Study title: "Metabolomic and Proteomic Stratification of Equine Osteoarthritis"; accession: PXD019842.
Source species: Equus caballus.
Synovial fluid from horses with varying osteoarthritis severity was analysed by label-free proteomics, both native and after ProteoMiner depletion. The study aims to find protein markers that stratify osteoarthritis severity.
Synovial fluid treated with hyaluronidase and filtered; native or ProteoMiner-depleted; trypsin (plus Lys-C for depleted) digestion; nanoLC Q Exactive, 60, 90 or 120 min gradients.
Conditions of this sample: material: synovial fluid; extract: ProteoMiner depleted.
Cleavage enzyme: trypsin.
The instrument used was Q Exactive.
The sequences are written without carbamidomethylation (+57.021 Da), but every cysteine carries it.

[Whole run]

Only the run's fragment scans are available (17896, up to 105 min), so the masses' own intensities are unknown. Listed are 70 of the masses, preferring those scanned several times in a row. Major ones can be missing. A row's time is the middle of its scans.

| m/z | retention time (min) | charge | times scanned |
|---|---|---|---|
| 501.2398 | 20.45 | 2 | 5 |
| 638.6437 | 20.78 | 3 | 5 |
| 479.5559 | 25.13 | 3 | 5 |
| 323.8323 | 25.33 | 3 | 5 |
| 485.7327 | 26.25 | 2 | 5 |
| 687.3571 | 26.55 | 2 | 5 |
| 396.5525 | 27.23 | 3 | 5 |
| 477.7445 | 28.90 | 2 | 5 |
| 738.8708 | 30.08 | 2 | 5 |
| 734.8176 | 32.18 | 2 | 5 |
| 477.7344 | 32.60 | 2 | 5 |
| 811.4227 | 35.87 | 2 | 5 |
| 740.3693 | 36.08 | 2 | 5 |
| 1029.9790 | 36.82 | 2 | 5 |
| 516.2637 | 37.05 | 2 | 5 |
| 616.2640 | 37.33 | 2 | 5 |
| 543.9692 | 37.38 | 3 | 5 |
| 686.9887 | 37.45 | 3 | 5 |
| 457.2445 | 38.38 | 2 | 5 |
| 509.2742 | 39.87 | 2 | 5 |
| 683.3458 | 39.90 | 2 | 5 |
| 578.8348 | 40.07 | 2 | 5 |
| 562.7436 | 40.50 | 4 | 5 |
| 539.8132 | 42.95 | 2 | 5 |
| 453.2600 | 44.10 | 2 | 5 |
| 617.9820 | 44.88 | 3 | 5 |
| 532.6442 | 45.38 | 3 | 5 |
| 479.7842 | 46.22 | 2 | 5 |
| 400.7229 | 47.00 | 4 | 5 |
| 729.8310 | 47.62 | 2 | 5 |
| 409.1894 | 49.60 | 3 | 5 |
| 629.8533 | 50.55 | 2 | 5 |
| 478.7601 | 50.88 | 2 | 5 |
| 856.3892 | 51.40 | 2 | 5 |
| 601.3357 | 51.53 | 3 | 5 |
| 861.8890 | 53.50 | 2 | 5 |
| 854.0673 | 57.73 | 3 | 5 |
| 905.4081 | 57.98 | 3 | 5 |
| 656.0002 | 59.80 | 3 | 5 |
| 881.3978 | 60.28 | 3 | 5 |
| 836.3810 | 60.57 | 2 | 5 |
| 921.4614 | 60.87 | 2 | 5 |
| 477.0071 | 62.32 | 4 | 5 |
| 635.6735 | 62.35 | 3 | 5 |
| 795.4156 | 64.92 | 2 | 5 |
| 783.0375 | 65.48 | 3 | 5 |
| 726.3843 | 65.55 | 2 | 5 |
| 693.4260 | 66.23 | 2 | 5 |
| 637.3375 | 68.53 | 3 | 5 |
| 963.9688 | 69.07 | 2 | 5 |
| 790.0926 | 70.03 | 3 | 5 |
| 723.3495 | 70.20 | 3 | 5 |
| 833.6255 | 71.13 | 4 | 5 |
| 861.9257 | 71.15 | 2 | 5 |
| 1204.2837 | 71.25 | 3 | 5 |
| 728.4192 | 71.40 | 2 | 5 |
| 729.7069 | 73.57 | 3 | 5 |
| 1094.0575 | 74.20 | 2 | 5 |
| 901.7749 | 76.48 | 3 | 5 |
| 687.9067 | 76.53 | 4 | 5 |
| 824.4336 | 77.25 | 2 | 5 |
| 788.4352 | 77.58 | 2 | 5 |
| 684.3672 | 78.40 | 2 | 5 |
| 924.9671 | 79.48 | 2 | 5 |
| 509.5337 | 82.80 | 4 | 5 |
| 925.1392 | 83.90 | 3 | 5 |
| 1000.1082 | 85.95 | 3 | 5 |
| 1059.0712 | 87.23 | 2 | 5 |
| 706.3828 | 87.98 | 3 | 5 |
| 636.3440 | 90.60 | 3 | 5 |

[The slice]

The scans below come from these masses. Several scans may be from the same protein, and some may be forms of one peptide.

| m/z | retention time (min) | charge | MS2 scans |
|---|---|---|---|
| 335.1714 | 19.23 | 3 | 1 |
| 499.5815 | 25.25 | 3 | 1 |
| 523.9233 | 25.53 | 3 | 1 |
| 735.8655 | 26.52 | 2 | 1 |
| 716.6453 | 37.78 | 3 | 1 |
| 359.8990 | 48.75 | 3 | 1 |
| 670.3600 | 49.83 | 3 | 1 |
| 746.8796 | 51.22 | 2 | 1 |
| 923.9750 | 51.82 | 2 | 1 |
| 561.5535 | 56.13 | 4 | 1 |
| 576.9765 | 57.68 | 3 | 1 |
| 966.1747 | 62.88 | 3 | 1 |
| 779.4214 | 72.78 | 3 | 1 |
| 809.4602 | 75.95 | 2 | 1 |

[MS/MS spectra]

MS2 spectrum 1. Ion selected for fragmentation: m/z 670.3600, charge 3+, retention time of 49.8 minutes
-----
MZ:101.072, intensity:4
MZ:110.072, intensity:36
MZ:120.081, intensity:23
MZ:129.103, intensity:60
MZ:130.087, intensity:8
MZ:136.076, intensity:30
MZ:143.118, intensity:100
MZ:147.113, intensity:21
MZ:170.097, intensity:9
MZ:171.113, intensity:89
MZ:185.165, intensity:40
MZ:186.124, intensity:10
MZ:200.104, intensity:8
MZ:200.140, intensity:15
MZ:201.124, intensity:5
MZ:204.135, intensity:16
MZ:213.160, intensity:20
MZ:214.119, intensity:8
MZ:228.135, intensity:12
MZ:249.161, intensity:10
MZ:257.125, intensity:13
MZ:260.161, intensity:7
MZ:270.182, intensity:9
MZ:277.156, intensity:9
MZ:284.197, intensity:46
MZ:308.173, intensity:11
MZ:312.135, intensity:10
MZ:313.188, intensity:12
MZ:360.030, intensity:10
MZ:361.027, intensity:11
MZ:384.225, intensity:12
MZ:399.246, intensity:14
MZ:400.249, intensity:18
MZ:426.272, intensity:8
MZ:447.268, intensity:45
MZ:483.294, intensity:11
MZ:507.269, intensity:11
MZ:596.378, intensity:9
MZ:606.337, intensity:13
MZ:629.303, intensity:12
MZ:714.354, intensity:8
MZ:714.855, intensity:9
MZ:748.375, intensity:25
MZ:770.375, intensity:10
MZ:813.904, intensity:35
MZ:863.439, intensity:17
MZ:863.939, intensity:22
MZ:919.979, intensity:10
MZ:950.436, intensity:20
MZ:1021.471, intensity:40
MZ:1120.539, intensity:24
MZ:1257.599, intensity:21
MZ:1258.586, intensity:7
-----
Labelled peaks:
147.113,y1 +K
204.135,y2 +G
447.268,y4 +SR
748.375,y6 +WD
950.436,y8 +SD
1021.471,y9 +A
1120.539,y10 +V
1257.599,y11 +H
629.303,y11^2
714.354,y13^2 +GL
813.904,y15^2 +AQ
863.439,y16^2 +V
919.979,y17^2 +L
171.113,b2 +AV
284.197,b3 +L
129.103,y1-H2O
130.087,y1-NH3
186.124,y2-H2O
143.118,a2
185.165,internal VL-CO
200.104,internal AQ
213.160,internal VL
257.125,internal AQG
308.173,internal GLH
101.072,immonium Q
110.072,immonium H
714.855,y13^2+i
863.939,y16^2+i
Sequence: AVLVAQGLHVASDWDSRGK (confident, 99%)

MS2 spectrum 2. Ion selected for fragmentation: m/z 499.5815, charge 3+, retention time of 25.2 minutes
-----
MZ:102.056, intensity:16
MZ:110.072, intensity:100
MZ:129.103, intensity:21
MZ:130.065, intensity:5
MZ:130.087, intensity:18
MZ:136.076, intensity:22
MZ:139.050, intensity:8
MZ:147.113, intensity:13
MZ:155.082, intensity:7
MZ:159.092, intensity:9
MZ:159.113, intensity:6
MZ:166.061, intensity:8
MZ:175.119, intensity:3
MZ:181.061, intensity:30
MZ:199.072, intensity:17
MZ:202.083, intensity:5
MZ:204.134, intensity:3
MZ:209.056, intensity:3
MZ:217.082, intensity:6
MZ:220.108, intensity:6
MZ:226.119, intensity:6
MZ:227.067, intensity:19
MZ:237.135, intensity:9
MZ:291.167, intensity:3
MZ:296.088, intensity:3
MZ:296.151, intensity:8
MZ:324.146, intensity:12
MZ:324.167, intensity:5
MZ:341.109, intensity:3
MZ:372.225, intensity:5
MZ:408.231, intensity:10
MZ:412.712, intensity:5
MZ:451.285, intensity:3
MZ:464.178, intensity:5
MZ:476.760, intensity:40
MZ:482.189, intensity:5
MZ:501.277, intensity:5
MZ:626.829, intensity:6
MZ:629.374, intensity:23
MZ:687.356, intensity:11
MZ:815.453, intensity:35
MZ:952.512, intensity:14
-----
Labelled peaks:
147.113,y1 +K
372.225,y3 +PQ
629.374,y5 +TR
815.453,y6 +W
408.231,y6^2
952.512,y7 +H
476.760,y7^2
626.829,y10^2 +NSV
129.103,y1-H2O
130.087,y1-NH3
227.067,b2-H2O
341.109,b3-H2O
102.056,a1
217.082,a2
202.083,internal NS
226.119,internal PQ
237.135,internal VH
296.151,internal HW-CO
324.146,internal HW
324.167,internal SVH
110.072,immonium H
159.092,immonium W
Sequence: EDNSVHWTRPQK (confident, 99%)

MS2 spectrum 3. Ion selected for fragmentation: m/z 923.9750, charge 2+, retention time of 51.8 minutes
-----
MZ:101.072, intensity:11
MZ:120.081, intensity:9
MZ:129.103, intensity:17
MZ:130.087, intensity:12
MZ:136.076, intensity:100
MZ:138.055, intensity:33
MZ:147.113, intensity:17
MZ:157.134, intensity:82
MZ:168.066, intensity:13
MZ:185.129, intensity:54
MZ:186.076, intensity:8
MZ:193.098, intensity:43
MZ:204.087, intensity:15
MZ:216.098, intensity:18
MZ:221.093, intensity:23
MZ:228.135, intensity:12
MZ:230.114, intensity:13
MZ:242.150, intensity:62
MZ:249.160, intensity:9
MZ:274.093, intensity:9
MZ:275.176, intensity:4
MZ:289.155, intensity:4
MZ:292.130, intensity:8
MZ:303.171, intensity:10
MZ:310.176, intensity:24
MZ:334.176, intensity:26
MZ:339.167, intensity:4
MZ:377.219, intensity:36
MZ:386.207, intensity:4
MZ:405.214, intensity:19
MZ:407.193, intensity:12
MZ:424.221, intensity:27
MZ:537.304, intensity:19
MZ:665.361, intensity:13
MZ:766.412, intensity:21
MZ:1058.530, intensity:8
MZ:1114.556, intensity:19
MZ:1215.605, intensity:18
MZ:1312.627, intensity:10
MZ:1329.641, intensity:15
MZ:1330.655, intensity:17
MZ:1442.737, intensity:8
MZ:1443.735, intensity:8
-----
Labelled peaks:
147.113,y1 +K
310.176,y2 +Y
424.221,y3 +N
537.304,y4 +L
665.361,y5 +Q
766.412,y6 +T
1114.556,y9 +GYQ
1215.605,y10 +T
1329.641,y11 +N
1442.737,y12 +L
185.129,b2 +AI
242.150,b3 +G
405.214,b4 +Y
129.103,y1-H2O
130.087,y1-NH3
407.193,y3-NH3
1312.627,y11-NH3
157.134,a2
377.219,a4
193.098,internal GY-CO
216.098,internal NT
221.093,internal GY
228.135,internal LN
230.114,internal QT
292.130,internal YQ
334.176,internal IGY
386.207,internal LNTG
101.072,immonium Q
136.076,immonium Y
1330.655,y11+i
1443.735,y12+i
Sequence: AIGYLNTGYQTQLNYK (confident, 99%)

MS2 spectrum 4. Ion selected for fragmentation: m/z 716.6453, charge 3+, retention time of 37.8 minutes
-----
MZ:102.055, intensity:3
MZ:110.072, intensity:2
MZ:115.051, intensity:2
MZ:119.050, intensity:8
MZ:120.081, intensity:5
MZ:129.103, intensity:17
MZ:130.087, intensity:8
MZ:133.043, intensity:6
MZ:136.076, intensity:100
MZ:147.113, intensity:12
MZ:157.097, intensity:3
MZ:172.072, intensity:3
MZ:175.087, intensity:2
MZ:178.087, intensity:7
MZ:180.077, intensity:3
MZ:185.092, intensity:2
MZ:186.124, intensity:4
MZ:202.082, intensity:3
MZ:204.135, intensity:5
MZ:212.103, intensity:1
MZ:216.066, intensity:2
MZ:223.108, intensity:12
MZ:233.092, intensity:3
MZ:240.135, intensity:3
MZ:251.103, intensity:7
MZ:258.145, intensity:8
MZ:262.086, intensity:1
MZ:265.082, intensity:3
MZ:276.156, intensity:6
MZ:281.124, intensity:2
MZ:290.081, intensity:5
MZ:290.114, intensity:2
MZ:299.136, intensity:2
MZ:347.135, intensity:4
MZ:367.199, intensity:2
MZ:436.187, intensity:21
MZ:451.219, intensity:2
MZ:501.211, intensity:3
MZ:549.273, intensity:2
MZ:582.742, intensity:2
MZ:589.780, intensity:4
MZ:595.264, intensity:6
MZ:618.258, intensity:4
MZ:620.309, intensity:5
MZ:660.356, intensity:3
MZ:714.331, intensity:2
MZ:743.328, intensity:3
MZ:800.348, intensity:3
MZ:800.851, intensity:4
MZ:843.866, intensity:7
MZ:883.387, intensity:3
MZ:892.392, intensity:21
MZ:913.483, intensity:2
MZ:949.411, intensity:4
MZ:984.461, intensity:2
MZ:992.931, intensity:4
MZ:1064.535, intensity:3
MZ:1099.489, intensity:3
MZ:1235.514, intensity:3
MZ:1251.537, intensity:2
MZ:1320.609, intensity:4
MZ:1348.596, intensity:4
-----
Labelled peaks:
147.113,y1 +K
276.156,y2 +E
436.187,y3 +C
549.273,y4 +I
620.309,y5 +A
589.780,y10^2
743.328,y12^2 +CF
800.348,y13^2 +N
843.866,y14^2 +S
892.392,y15^2 +P
595.264,y15^3
949.411,y16^2 +N
992.931,y17^2 +S
251.103,b2 +YS
129.103,y1-H2O
130.087,y1-NH3
258.145,y2-H2O
883.387,y15-H2O^2
233.092,b2-H2O
347.135,b3-H2O
223.108,a2
157.097,internal PS-CO
185.092,internal PS
202.082,internal SN
212.103,internal NP
262.086,internal CE-CO
281.124,internal SNP-H2O
290.081,internal CE
299.136,internal SNP
102.055,immonium E
120.081,immonium F
133.043,immonium C(cam)
136.076,immonium Y
800.851,y13^2+i
Sequence: YSNPSNCFGRESEAICEK (confident, 99%)

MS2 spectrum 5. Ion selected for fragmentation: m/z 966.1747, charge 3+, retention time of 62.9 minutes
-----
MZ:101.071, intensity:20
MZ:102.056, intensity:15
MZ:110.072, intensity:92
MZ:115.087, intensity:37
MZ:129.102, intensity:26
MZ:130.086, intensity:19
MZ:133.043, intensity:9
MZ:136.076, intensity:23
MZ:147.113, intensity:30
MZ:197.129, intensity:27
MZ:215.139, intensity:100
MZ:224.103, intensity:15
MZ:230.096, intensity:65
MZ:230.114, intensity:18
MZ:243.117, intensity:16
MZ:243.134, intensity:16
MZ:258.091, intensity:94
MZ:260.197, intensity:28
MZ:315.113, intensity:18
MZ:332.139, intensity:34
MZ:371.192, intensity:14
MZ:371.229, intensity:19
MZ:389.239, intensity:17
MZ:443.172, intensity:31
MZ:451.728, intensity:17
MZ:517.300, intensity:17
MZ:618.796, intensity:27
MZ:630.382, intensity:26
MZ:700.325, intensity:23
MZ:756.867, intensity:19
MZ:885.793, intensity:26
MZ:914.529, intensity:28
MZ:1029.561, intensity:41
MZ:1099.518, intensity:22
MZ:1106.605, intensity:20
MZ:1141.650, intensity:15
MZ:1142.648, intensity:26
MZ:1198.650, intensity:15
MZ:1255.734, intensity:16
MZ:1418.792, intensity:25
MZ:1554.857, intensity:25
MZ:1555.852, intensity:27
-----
Labelled peaks:
147.113,y1 +K
260.197,y2 +L
389.239,y3 +E
517.300,y4 +Q
630.382,y5 +L
914.529,y8 +GQV
1029.561,y9 +N[Deamidated]
1142.648,y10 +L
1255.734,y11 +I
1418.792,y12 +Y
1555.852,y13 +H
1106.605,y19^2
243.134,b2 +EL
129.102,y1-H2O
130.086,y1-NH3
371.229,y3-H2O
102.056,a1
215.139,a2
230.096,internal PC-CO
230.114,internal QT
258.091,internal PC
315.113,internal PCG
371.192,internal LQE
443.172,internal PCGQ
101.071,immonium Q
110.072,immonium H
133.043,immonium C(cam)
136.076,immonium Y
Sequence: ELPCGQTQTVQVHYILN[Deamidated]GQVLQELK (confident, 99%)

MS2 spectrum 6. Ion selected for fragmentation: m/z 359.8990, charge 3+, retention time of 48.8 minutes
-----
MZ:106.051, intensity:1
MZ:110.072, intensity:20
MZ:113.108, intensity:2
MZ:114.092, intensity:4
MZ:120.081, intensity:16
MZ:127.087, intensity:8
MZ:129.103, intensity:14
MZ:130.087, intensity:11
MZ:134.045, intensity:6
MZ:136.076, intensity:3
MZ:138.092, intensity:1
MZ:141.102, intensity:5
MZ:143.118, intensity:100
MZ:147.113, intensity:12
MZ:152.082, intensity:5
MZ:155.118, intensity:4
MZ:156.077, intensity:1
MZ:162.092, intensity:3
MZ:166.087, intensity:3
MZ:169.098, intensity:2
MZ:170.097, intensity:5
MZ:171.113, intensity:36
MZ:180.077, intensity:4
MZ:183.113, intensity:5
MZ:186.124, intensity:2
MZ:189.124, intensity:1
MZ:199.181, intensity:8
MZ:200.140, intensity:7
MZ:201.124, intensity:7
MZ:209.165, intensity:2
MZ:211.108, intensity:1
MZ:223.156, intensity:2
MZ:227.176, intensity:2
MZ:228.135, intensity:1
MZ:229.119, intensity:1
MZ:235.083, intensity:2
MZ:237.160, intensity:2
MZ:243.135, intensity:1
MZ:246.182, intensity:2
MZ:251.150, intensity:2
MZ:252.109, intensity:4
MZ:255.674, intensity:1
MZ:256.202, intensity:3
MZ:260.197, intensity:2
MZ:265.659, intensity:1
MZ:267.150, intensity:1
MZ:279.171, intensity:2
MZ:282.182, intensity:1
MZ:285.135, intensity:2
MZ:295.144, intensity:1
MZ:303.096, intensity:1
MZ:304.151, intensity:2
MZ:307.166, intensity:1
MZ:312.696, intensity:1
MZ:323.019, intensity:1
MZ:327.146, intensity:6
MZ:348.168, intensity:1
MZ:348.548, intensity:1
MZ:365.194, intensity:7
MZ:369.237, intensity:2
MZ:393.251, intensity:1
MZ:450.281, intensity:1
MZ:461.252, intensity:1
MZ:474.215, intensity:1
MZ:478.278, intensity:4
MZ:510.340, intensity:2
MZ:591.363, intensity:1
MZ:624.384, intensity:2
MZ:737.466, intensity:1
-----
Labelled peaks:
147.113,y1 +K
260.197,y2 +I
510.340,y4 +HI
255.674,y4^2
624.384,y5 +N
312.696,y5^2
737.466,y6 +L
369.237,y6^2
228.135,b2 +NL
129.103,y1-H2O
130.087,y1-NH3
211.108,b2-NH3
200.140,a2
110.072,immonium H
Sequence: NLLLNHIIK (confident, 99%)

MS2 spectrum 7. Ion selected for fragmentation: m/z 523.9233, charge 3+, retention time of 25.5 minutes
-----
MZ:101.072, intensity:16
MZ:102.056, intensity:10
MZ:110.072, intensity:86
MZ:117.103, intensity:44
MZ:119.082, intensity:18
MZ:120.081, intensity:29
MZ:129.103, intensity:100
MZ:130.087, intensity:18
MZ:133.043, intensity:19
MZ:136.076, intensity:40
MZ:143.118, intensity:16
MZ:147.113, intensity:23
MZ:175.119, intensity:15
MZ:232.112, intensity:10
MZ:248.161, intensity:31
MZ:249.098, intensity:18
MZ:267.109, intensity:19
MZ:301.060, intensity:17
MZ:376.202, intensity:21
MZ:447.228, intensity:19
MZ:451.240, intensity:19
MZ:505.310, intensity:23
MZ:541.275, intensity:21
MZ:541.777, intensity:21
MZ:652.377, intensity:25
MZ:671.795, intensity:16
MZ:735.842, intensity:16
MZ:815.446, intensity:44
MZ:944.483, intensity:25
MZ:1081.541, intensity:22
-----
Labelled peaks:
147.113,y1 +K
505.310,y4 +TTR
652.377,y5 +F
815.446,y6 +Y
944.483,y7 +E
1081.541,y8 +H
541.275,y8^2
735.842,y11^2 +CTQ
129.103,y1-H2O
130.087,y1-NH3
232.112,a2
249.098,internal HE-H2O
267.109,internal HE
101.072,immonium Q
102.056,immonium E
110.072,immonium H
120.081,immonium F
133.043,immonium C(cam)
136.076,immonium Y
541.777,y8^2+i
Sequence: VCTQHEYFTTRK (confident, 99%)

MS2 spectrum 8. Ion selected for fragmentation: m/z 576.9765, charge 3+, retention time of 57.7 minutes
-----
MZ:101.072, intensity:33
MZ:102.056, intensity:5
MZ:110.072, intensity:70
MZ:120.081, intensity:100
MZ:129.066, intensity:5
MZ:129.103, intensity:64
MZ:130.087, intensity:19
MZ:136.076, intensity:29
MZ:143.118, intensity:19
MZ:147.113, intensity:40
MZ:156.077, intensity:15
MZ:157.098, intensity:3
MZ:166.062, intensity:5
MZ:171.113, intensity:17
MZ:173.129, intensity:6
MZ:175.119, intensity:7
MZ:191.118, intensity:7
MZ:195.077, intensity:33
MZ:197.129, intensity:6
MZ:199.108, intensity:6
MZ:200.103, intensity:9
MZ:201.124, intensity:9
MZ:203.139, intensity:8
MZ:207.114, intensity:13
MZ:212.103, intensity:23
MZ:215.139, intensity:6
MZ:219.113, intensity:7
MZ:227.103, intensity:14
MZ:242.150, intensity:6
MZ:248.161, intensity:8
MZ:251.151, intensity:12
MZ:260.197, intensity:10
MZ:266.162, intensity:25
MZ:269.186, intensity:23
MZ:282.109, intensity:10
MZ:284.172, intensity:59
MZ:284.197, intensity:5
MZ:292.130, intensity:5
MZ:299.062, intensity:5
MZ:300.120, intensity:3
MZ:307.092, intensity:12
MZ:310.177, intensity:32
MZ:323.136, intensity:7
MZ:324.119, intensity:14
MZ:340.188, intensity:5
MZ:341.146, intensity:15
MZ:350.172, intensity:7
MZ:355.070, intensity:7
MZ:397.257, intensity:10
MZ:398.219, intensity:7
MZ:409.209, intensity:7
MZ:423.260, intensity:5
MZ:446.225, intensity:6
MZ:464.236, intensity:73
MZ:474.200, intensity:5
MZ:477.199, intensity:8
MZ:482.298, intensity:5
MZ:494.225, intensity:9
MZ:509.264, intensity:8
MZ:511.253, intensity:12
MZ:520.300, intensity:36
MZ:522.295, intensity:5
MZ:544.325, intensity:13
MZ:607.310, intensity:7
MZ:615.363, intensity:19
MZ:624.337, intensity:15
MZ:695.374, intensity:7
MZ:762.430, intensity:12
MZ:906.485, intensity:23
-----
Labelled peaks:
147.113,y1 +K
284.172,y2 +H
397.257,y3 +I
544.325,y4 +F
615.363,y5 +A
762.430,y6 +F
906.485,y8 +GS
212.103,b2 +NP
341.146,b3 +E
511.253,b5 +LG
624.337,b6 +L
695.374,b7 +A
129.103,y1-H2O
130.087,y1-NH3
266.162,y2-H2O
509.264,y9-NH3^2
195.077,b2-NH3
323.136,b3-H2O
324.119,b3-NH3
494.225,b5-NH3
607.310,b6-NH3
143.118,internal LG-CO
171.113,internal LG
191.118,internal FA-CO
199.108,internal PE-CO
200.103,internal AQ
219.113,internal FA
227.103,internal PE
242.150,internal GLA
251.151,internal IH
284.197,internal LGL
292.130,internal GSF
340.188,internal PEL
398.219,internal FIH
101.072,immonium Q
102.056,immonium E
110.072,immonium H
120.081,immonium F
Sequence: NPELGLAQGSFAFIHK (confident, 99%)

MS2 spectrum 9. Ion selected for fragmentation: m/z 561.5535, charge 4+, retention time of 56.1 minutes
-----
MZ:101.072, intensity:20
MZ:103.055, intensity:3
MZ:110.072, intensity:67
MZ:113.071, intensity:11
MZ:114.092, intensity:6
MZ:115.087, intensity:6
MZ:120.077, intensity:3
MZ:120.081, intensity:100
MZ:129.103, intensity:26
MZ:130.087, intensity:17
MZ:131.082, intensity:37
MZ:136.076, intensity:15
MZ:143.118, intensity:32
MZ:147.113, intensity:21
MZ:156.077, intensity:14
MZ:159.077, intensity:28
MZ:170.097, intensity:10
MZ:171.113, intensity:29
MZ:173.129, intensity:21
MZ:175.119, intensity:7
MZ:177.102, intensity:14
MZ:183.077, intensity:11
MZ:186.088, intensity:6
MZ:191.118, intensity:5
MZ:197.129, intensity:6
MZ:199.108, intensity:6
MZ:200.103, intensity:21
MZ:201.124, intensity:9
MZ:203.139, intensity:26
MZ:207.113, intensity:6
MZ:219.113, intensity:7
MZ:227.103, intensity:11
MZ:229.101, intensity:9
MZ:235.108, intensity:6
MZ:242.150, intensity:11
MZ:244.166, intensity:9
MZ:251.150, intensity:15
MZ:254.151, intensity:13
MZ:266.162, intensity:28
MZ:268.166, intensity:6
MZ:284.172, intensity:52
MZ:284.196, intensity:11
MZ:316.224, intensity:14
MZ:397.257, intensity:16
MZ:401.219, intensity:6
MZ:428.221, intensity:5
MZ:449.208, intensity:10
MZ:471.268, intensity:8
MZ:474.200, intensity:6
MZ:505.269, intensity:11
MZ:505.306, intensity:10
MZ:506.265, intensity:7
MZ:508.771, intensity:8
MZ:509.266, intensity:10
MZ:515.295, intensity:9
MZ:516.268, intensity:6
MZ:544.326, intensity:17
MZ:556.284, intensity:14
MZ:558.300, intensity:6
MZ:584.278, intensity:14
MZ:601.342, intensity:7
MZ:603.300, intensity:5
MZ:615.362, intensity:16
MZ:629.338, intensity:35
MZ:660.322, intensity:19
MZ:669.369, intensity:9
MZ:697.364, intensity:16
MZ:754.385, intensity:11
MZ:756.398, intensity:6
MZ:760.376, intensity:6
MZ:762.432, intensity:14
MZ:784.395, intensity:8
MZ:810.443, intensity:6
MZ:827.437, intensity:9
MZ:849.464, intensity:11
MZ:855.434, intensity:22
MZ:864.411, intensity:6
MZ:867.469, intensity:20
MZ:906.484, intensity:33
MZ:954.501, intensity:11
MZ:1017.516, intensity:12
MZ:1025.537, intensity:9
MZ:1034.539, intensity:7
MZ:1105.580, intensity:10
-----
Against scan 8, this peptide measures about 514.28 Da heavier. Recurring here: that scan's y1, y2, y3, y4, y5, y6 and y8. Shifted by that mass: that scan's b3 to 855.434 (b8 here), b5 to 1025.537 (b10 here).
Labelled peaks:
147.113,y1 +K
284.172,y2 +H
397.257,y3 +I
544.326,y4 +F
615.362,y5 +A
762.432,y6 +F
849.464,y7 +S
906.484,y8 +G
1034.539,y9 +Q
1105.580,y10 +A
159.077,b2 +AS
515.295,b5 +LSR
629.338,b6 +N
855.434,b8 +PE
428.221,b8^2
1025.537,b10 +LG
669.369,b13^2 +LAQ
129.103,y1-H2O
130.087,y1-NH3
266.162,y2-H2O
1017.516,y9-NH3
508.771,y9-H2O^2
509.266,y9-NH3^2
254.151,b3-H2O
131.082,a2
244.166,a3
601.342,a6
827.437,a8
143.118,internal LG-CO
171.113,internal LG
173.129,internal SL-CO
186.088,internal QG
191.118,internal FA-CO
199.108,internal PE-CO
200.103,internal AQ
201.124,internal SL
207.113,internal SF-CO
219.113,internal FA
227.103,internal PE
235.108,internal SF
242.150,internal GLA
251.150,internal IH
284.196,internal LGL
471.268,internal LSRN
101.072,immonium Q
110.072,immonium H
120.081,immonium F
Sequence: ASLSRNPELGLAQGSFAFIHK (confident, 99%)

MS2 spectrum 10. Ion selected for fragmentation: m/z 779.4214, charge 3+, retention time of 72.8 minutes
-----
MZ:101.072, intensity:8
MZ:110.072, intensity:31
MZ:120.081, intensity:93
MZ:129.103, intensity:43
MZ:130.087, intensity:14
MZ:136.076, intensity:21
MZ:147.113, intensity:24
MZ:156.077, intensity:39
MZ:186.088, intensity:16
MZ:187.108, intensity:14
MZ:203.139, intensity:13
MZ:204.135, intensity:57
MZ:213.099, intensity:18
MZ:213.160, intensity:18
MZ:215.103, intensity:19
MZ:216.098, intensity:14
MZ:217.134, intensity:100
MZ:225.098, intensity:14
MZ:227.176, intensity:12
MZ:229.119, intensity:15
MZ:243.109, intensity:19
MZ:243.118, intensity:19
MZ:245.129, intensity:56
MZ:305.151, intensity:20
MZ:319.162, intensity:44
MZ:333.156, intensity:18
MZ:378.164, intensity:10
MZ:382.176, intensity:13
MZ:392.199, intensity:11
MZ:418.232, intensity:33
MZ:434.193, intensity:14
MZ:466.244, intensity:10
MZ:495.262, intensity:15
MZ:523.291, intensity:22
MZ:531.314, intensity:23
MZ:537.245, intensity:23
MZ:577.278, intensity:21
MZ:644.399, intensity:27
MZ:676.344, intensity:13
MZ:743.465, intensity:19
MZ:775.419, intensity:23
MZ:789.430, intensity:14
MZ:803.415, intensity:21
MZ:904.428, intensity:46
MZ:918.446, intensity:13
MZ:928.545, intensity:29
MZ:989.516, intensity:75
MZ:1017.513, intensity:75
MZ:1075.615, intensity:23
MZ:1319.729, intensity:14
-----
Labelled peaks:
147.113,y1 +K
204.135,y2 +G
319.162,y3 +D
418.232,y4 +V
531.314,y5 +L
644.399,y6 +L
743.465,y7 +V
928.545,y9 +GQ
1075.615,y10 +F
1319.729,y12 +PF
215.103,b2 +VD
904.428,b8
1017.513,b9 +I
129.103,y1-H2O
130.087,y1-NH3
187.108,a2
989.516,a9
186.088,internal QG
213.160,internal VL
217.134,internal PF-CO
227.176,internal LL
245.129,internal PF
333.156,internal FGQ
392.199,internal PFF
577.278,internal PFFGQ
676.344,internal PFFGQV
101.072,immonium Q
120.081,immonium F
Sequence: VDSNFRQGIPFFGQVLLVDGK (confident, 99%)

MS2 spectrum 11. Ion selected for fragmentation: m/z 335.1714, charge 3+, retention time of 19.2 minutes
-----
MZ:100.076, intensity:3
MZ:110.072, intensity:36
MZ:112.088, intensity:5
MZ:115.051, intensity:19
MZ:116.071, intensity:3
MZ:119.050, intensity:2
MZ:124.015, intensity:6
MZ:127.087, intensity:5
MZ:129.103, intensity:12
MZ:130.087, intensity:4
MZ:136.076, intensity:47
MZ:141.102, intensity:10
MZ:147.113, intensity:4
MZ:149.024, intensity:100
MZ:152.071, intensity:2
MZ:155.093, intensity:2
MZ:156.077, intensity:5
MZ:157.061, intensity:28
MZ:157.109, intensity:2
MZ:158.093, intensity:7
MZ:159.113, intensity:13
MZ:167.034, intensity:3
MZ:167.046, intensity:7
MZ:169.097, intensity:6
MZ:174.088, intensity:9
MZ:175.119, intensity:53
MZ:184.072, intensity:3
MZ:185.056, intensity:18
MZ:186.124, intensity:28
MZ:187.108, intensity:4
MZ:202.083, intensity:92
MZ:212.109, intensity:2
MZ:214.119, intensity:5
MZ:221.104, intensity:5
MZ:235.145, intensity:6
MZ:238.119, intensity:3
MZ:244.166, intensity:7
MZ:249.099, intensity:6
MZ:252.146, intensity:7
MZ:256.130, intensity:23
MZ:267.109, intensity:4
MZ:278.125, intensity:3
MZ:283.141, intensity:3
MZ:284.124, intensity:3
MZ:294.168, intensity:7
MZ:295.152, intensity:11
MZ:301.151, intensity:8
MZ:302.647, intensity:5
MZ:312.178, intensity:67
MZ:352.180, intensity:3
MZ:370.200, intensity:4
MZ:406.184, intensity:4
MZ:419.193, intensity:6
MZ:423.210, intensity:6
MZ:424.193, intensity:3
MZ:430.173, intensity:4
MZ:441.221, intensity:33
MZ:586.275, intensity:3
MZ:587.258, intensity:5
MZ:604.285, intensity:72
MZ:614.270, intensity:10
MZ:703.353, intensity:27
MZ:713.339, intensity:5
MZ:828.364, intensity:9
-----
Labelled peaks:
175.119,y1 +R
312.178,y2 +H
441.221,y3 +E
604.285,y4 +Y
302.647,y4^2
703.353,y5 +V
352.180,y5^2
187.108,b2 +VS
301.151,b3 +N
157.109,y1-H2O
158.093,y1-NH3
294.168,y2-H2O
295.152,y2-NH3
423.210,y3-H2O
424.193,y3-NH3
212.109,y3-H2O^2
586.275,y4-H2O
587.258,y4-NH3
169.097,b2-H2O
283.141,b3-H2O
284.124,b3-NH3
159.113,a2
174.088,internal SN-CO
184.072,internal SN-H2O
186.124,internal NV-CO
202.083,internal SN
214.119,internal NV
249.099,internal EH-H2O
267.109,internal EH
430.173,internal YEH
110.072,immonium H
112.088,immonium R-NH3
136.076,immonium Y
Sequence: VSNVYEHR (confident, 99%)

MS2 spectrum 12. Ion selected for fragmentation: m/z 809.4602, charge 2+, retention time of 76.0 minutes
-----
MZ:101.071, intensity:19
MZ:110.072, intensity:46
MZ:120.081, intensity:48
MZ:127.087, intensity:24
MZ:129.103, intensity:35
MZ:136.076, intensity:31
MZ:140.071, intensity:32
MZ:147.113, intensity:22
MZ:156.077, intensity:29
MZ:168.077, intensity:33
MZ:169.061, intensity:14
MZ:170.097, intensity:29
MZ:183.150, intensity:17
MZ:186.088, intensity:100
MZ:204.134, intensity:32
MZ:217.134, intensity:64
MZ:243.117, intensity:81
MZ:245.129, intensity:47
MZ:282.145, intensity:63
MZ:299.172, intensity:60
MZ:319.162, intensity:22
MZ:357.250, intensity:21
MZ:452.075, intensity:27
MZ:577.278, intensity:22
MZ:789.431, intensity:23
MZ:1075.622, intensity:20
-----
Against scan 10, the neutral mass is about 718.34 Da lighter. Recurring here: that scan's y1, y2, y3 and y10. Moved by the same mass: scan 10's b8 to 186.088 (b2 here), b9 to 299.172 (b3 here).
Labelled peaks:
147.113,y1 +K
204.134,y2 +G
319.162,y3 +D
1075.622,y10
186.088,b2 +QG
299.172,b3 +I
129.103,y1-H2O
168.077,b2-H2O
169.061,b2-NH3
282.145,b3-NH3
101.071,a1
217.134,internal PF-CO
245.129,internal PF
577.278,internal PFFGQ
120.081,immonium F
Sequence: QGIPFFGQVLLVDGK (fairly confident, 90%)

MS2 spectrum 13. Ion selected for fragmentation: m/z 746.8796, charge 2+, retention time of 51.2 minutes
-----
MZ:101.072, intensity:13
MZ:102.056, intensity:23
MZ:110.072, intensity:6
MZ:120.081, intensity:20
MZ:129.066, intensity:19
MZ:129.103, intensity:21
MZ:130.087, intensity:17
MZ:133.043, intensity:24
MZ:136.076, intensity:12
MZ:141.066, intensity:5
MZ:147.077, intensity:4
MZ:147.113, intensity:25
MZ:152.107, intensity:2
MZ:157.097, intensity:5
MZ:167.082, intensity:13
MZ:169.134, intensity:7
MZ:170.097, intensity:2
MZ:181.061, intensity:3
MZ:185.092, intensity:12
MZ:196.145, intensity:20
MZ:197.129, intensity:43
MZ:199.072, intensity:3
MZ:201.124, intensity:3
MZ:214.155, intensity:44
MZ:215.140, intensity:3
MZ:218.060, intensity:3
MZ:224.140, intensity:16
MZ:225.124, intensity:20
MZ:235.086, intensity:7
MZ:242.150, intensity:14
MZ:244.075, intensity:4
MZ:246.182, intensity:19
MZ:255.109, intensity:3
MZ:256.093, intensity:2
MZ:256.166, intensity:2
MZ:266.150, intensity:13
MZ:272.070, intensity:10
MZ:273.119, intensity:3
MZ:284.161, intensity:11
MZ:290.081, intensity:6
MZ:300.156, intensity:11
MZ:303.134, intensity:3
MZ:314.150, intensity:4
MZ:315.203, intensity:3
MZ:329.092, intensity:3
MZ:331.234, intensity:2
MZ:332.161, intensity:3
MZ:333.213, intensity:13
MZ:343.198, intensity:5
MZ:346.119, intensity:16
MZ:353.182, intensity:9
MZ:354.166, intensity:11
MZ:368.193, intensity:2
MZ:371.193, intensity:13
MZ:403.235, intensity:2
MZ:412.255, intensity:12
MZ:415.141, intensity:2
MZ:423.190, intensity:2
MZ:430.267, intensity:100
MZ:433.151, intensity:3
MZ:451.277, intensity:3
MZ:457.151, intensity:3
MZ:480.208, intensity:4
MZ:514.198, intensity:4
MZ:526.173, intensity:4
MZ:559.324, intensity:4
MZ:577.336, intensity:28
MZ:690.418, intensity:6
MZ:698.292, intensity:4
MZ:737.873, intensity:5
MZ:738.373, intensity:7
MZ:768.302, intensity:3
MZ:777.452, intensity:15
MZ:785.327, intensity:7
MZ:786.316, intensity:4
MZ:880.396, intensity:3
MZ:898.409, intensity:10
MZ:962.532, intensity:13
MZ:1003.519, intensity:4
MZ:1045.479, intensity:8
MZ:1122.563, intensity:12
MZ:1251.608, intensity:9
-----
Labelled peaks:
147.113,y1 +K
246.182,y2 +V
333.213,y3 +S
430.267,y4 +P
577.336,y5 +F
690.418,y6 +L
777.452,y7 +S
962.532,y9 +GQ
1122.563,y10 +C
1251.608,y11 +E
242.150,b2 +QL
371.193,b3 +E
129.103,y1-H2O
130.087,y1-NH3
315.203,y3-H2O
412.255,y4-H2O
559.324,y5-H2O
224.140,b2-H2O
225.124,b2-NH3
353.182,b3-H2O
354.166,b3-NH3
514.198,b4-NH3
698.292,b6-H2O
785.327,b7-H2O
786.316,b7-NH3
898.409,b8-H2O
1045.479,b9-H2O
101.072,a1
214.155,a2
343.198,a3
737.873,precursor-H2O^2
157.097,internal PS-CO
167.082,internal PS-H2O
185.092,internal PS
201.124,internal SL
218.060,internal CG
255.109,internal GQS-H2O
266.150,internal PSV-H2O
272.070,internal EC-H2O
273.119,internal GQS
284.161,internal PSV
290.081,internal EC
314.150,internal FPS-H2O
332.161,internal FPS
346.119,internal CGQ
433.151,internal CGQS
102.056,immonium E
120.081,immonium F
133.043,immonium C(cam)
738.373,precursor-H2O^2+i
Sequence: QLECGQSLFPSVK (confident, 99%)

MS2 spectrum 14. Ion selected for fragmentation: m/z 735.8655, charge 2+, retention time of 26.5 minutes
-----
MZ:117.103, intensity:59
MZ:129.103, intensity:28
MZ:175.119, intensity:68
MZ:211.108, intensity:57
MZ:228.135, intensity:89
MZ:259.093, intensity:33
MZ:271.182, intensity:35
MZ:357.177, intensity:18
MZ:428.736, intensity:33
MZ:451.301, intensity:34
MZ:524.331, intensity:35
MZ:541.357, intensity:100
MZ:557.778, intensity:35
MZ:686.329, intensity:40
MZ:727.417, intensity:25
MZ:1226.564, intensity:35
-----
Labelled peaks:
175.119,y1 +R
541.357,y4 +PRL
727.417,y6 +GE
428.736,y7^2 +E
557.778,y9^2 +EE
686.329,y11^2 +QE
228.135,b2 +VQ
357.177,b3 +E
524.331,y4-NH3
1226.564,y10-NH3
211.108,b2-NH3
259.093,internal EE
Sequence: VQEEEEGEPRLR (confident, 99%)

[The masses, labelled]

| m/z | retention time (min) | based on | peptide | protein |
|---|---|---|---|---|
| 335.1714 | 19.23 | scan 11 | VSNVYEHR | FETUB |
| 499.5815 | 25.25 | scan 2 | EDNSVHWTRPQK | A2M |
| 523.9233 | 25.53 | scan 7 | VCTQHEYFTTRK | A2M |
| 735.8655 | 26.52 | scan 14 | VQEEEEGEPRLR | SERPINA10 |
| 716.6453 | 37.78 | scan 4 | YSNPSNCFGRESEAICEK | A2M |
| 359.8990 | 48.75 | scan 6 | NLLLNHIIK | TGFBI |
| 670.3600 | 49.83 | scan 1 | AVLVAQGLHVASDWDSRGK | SPP1 |
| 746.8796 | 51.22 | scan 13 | QLECGQSLFPSVK | CD5L |
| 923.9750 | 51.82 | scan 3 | AIGYLNTGYQTQLNYK | A2M |
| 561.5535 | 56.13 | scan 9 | ASLSRNPELGLAQGSFAFIHK | SERPINA10 |
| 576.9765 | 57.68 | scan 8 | NPELGLAQGSFAFIHK | SERPINA10 |
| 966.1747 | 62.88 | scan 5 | ELPCGQTQTVQVHYILN[Deamidated]GQVLQELK | A2M |
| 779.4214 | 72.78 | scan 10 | VDSNFRQGIPFFGQVLLVDGK | A2M |
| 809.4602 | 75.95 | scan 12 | QGIPFFGQVLLVDGK | A2M |

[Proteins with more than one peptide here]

- Scans 2, 3, 4, 5, 7, 10 and 12: 7 peptides of Alpha-2-macroglobulin (A2M, F6RI47). These scans cover residues 272-289, 355-375, 467-491, 690-701, 1007-1022 and 1180-1191 of its 1476 residues.
- Scans 8, 9 and 14: 3 peptides of Serpin family A member 10 (SERPINA10, A0A5F5Q4D2). These scans cover residues 90-101 and 182-202 of its 476 residues.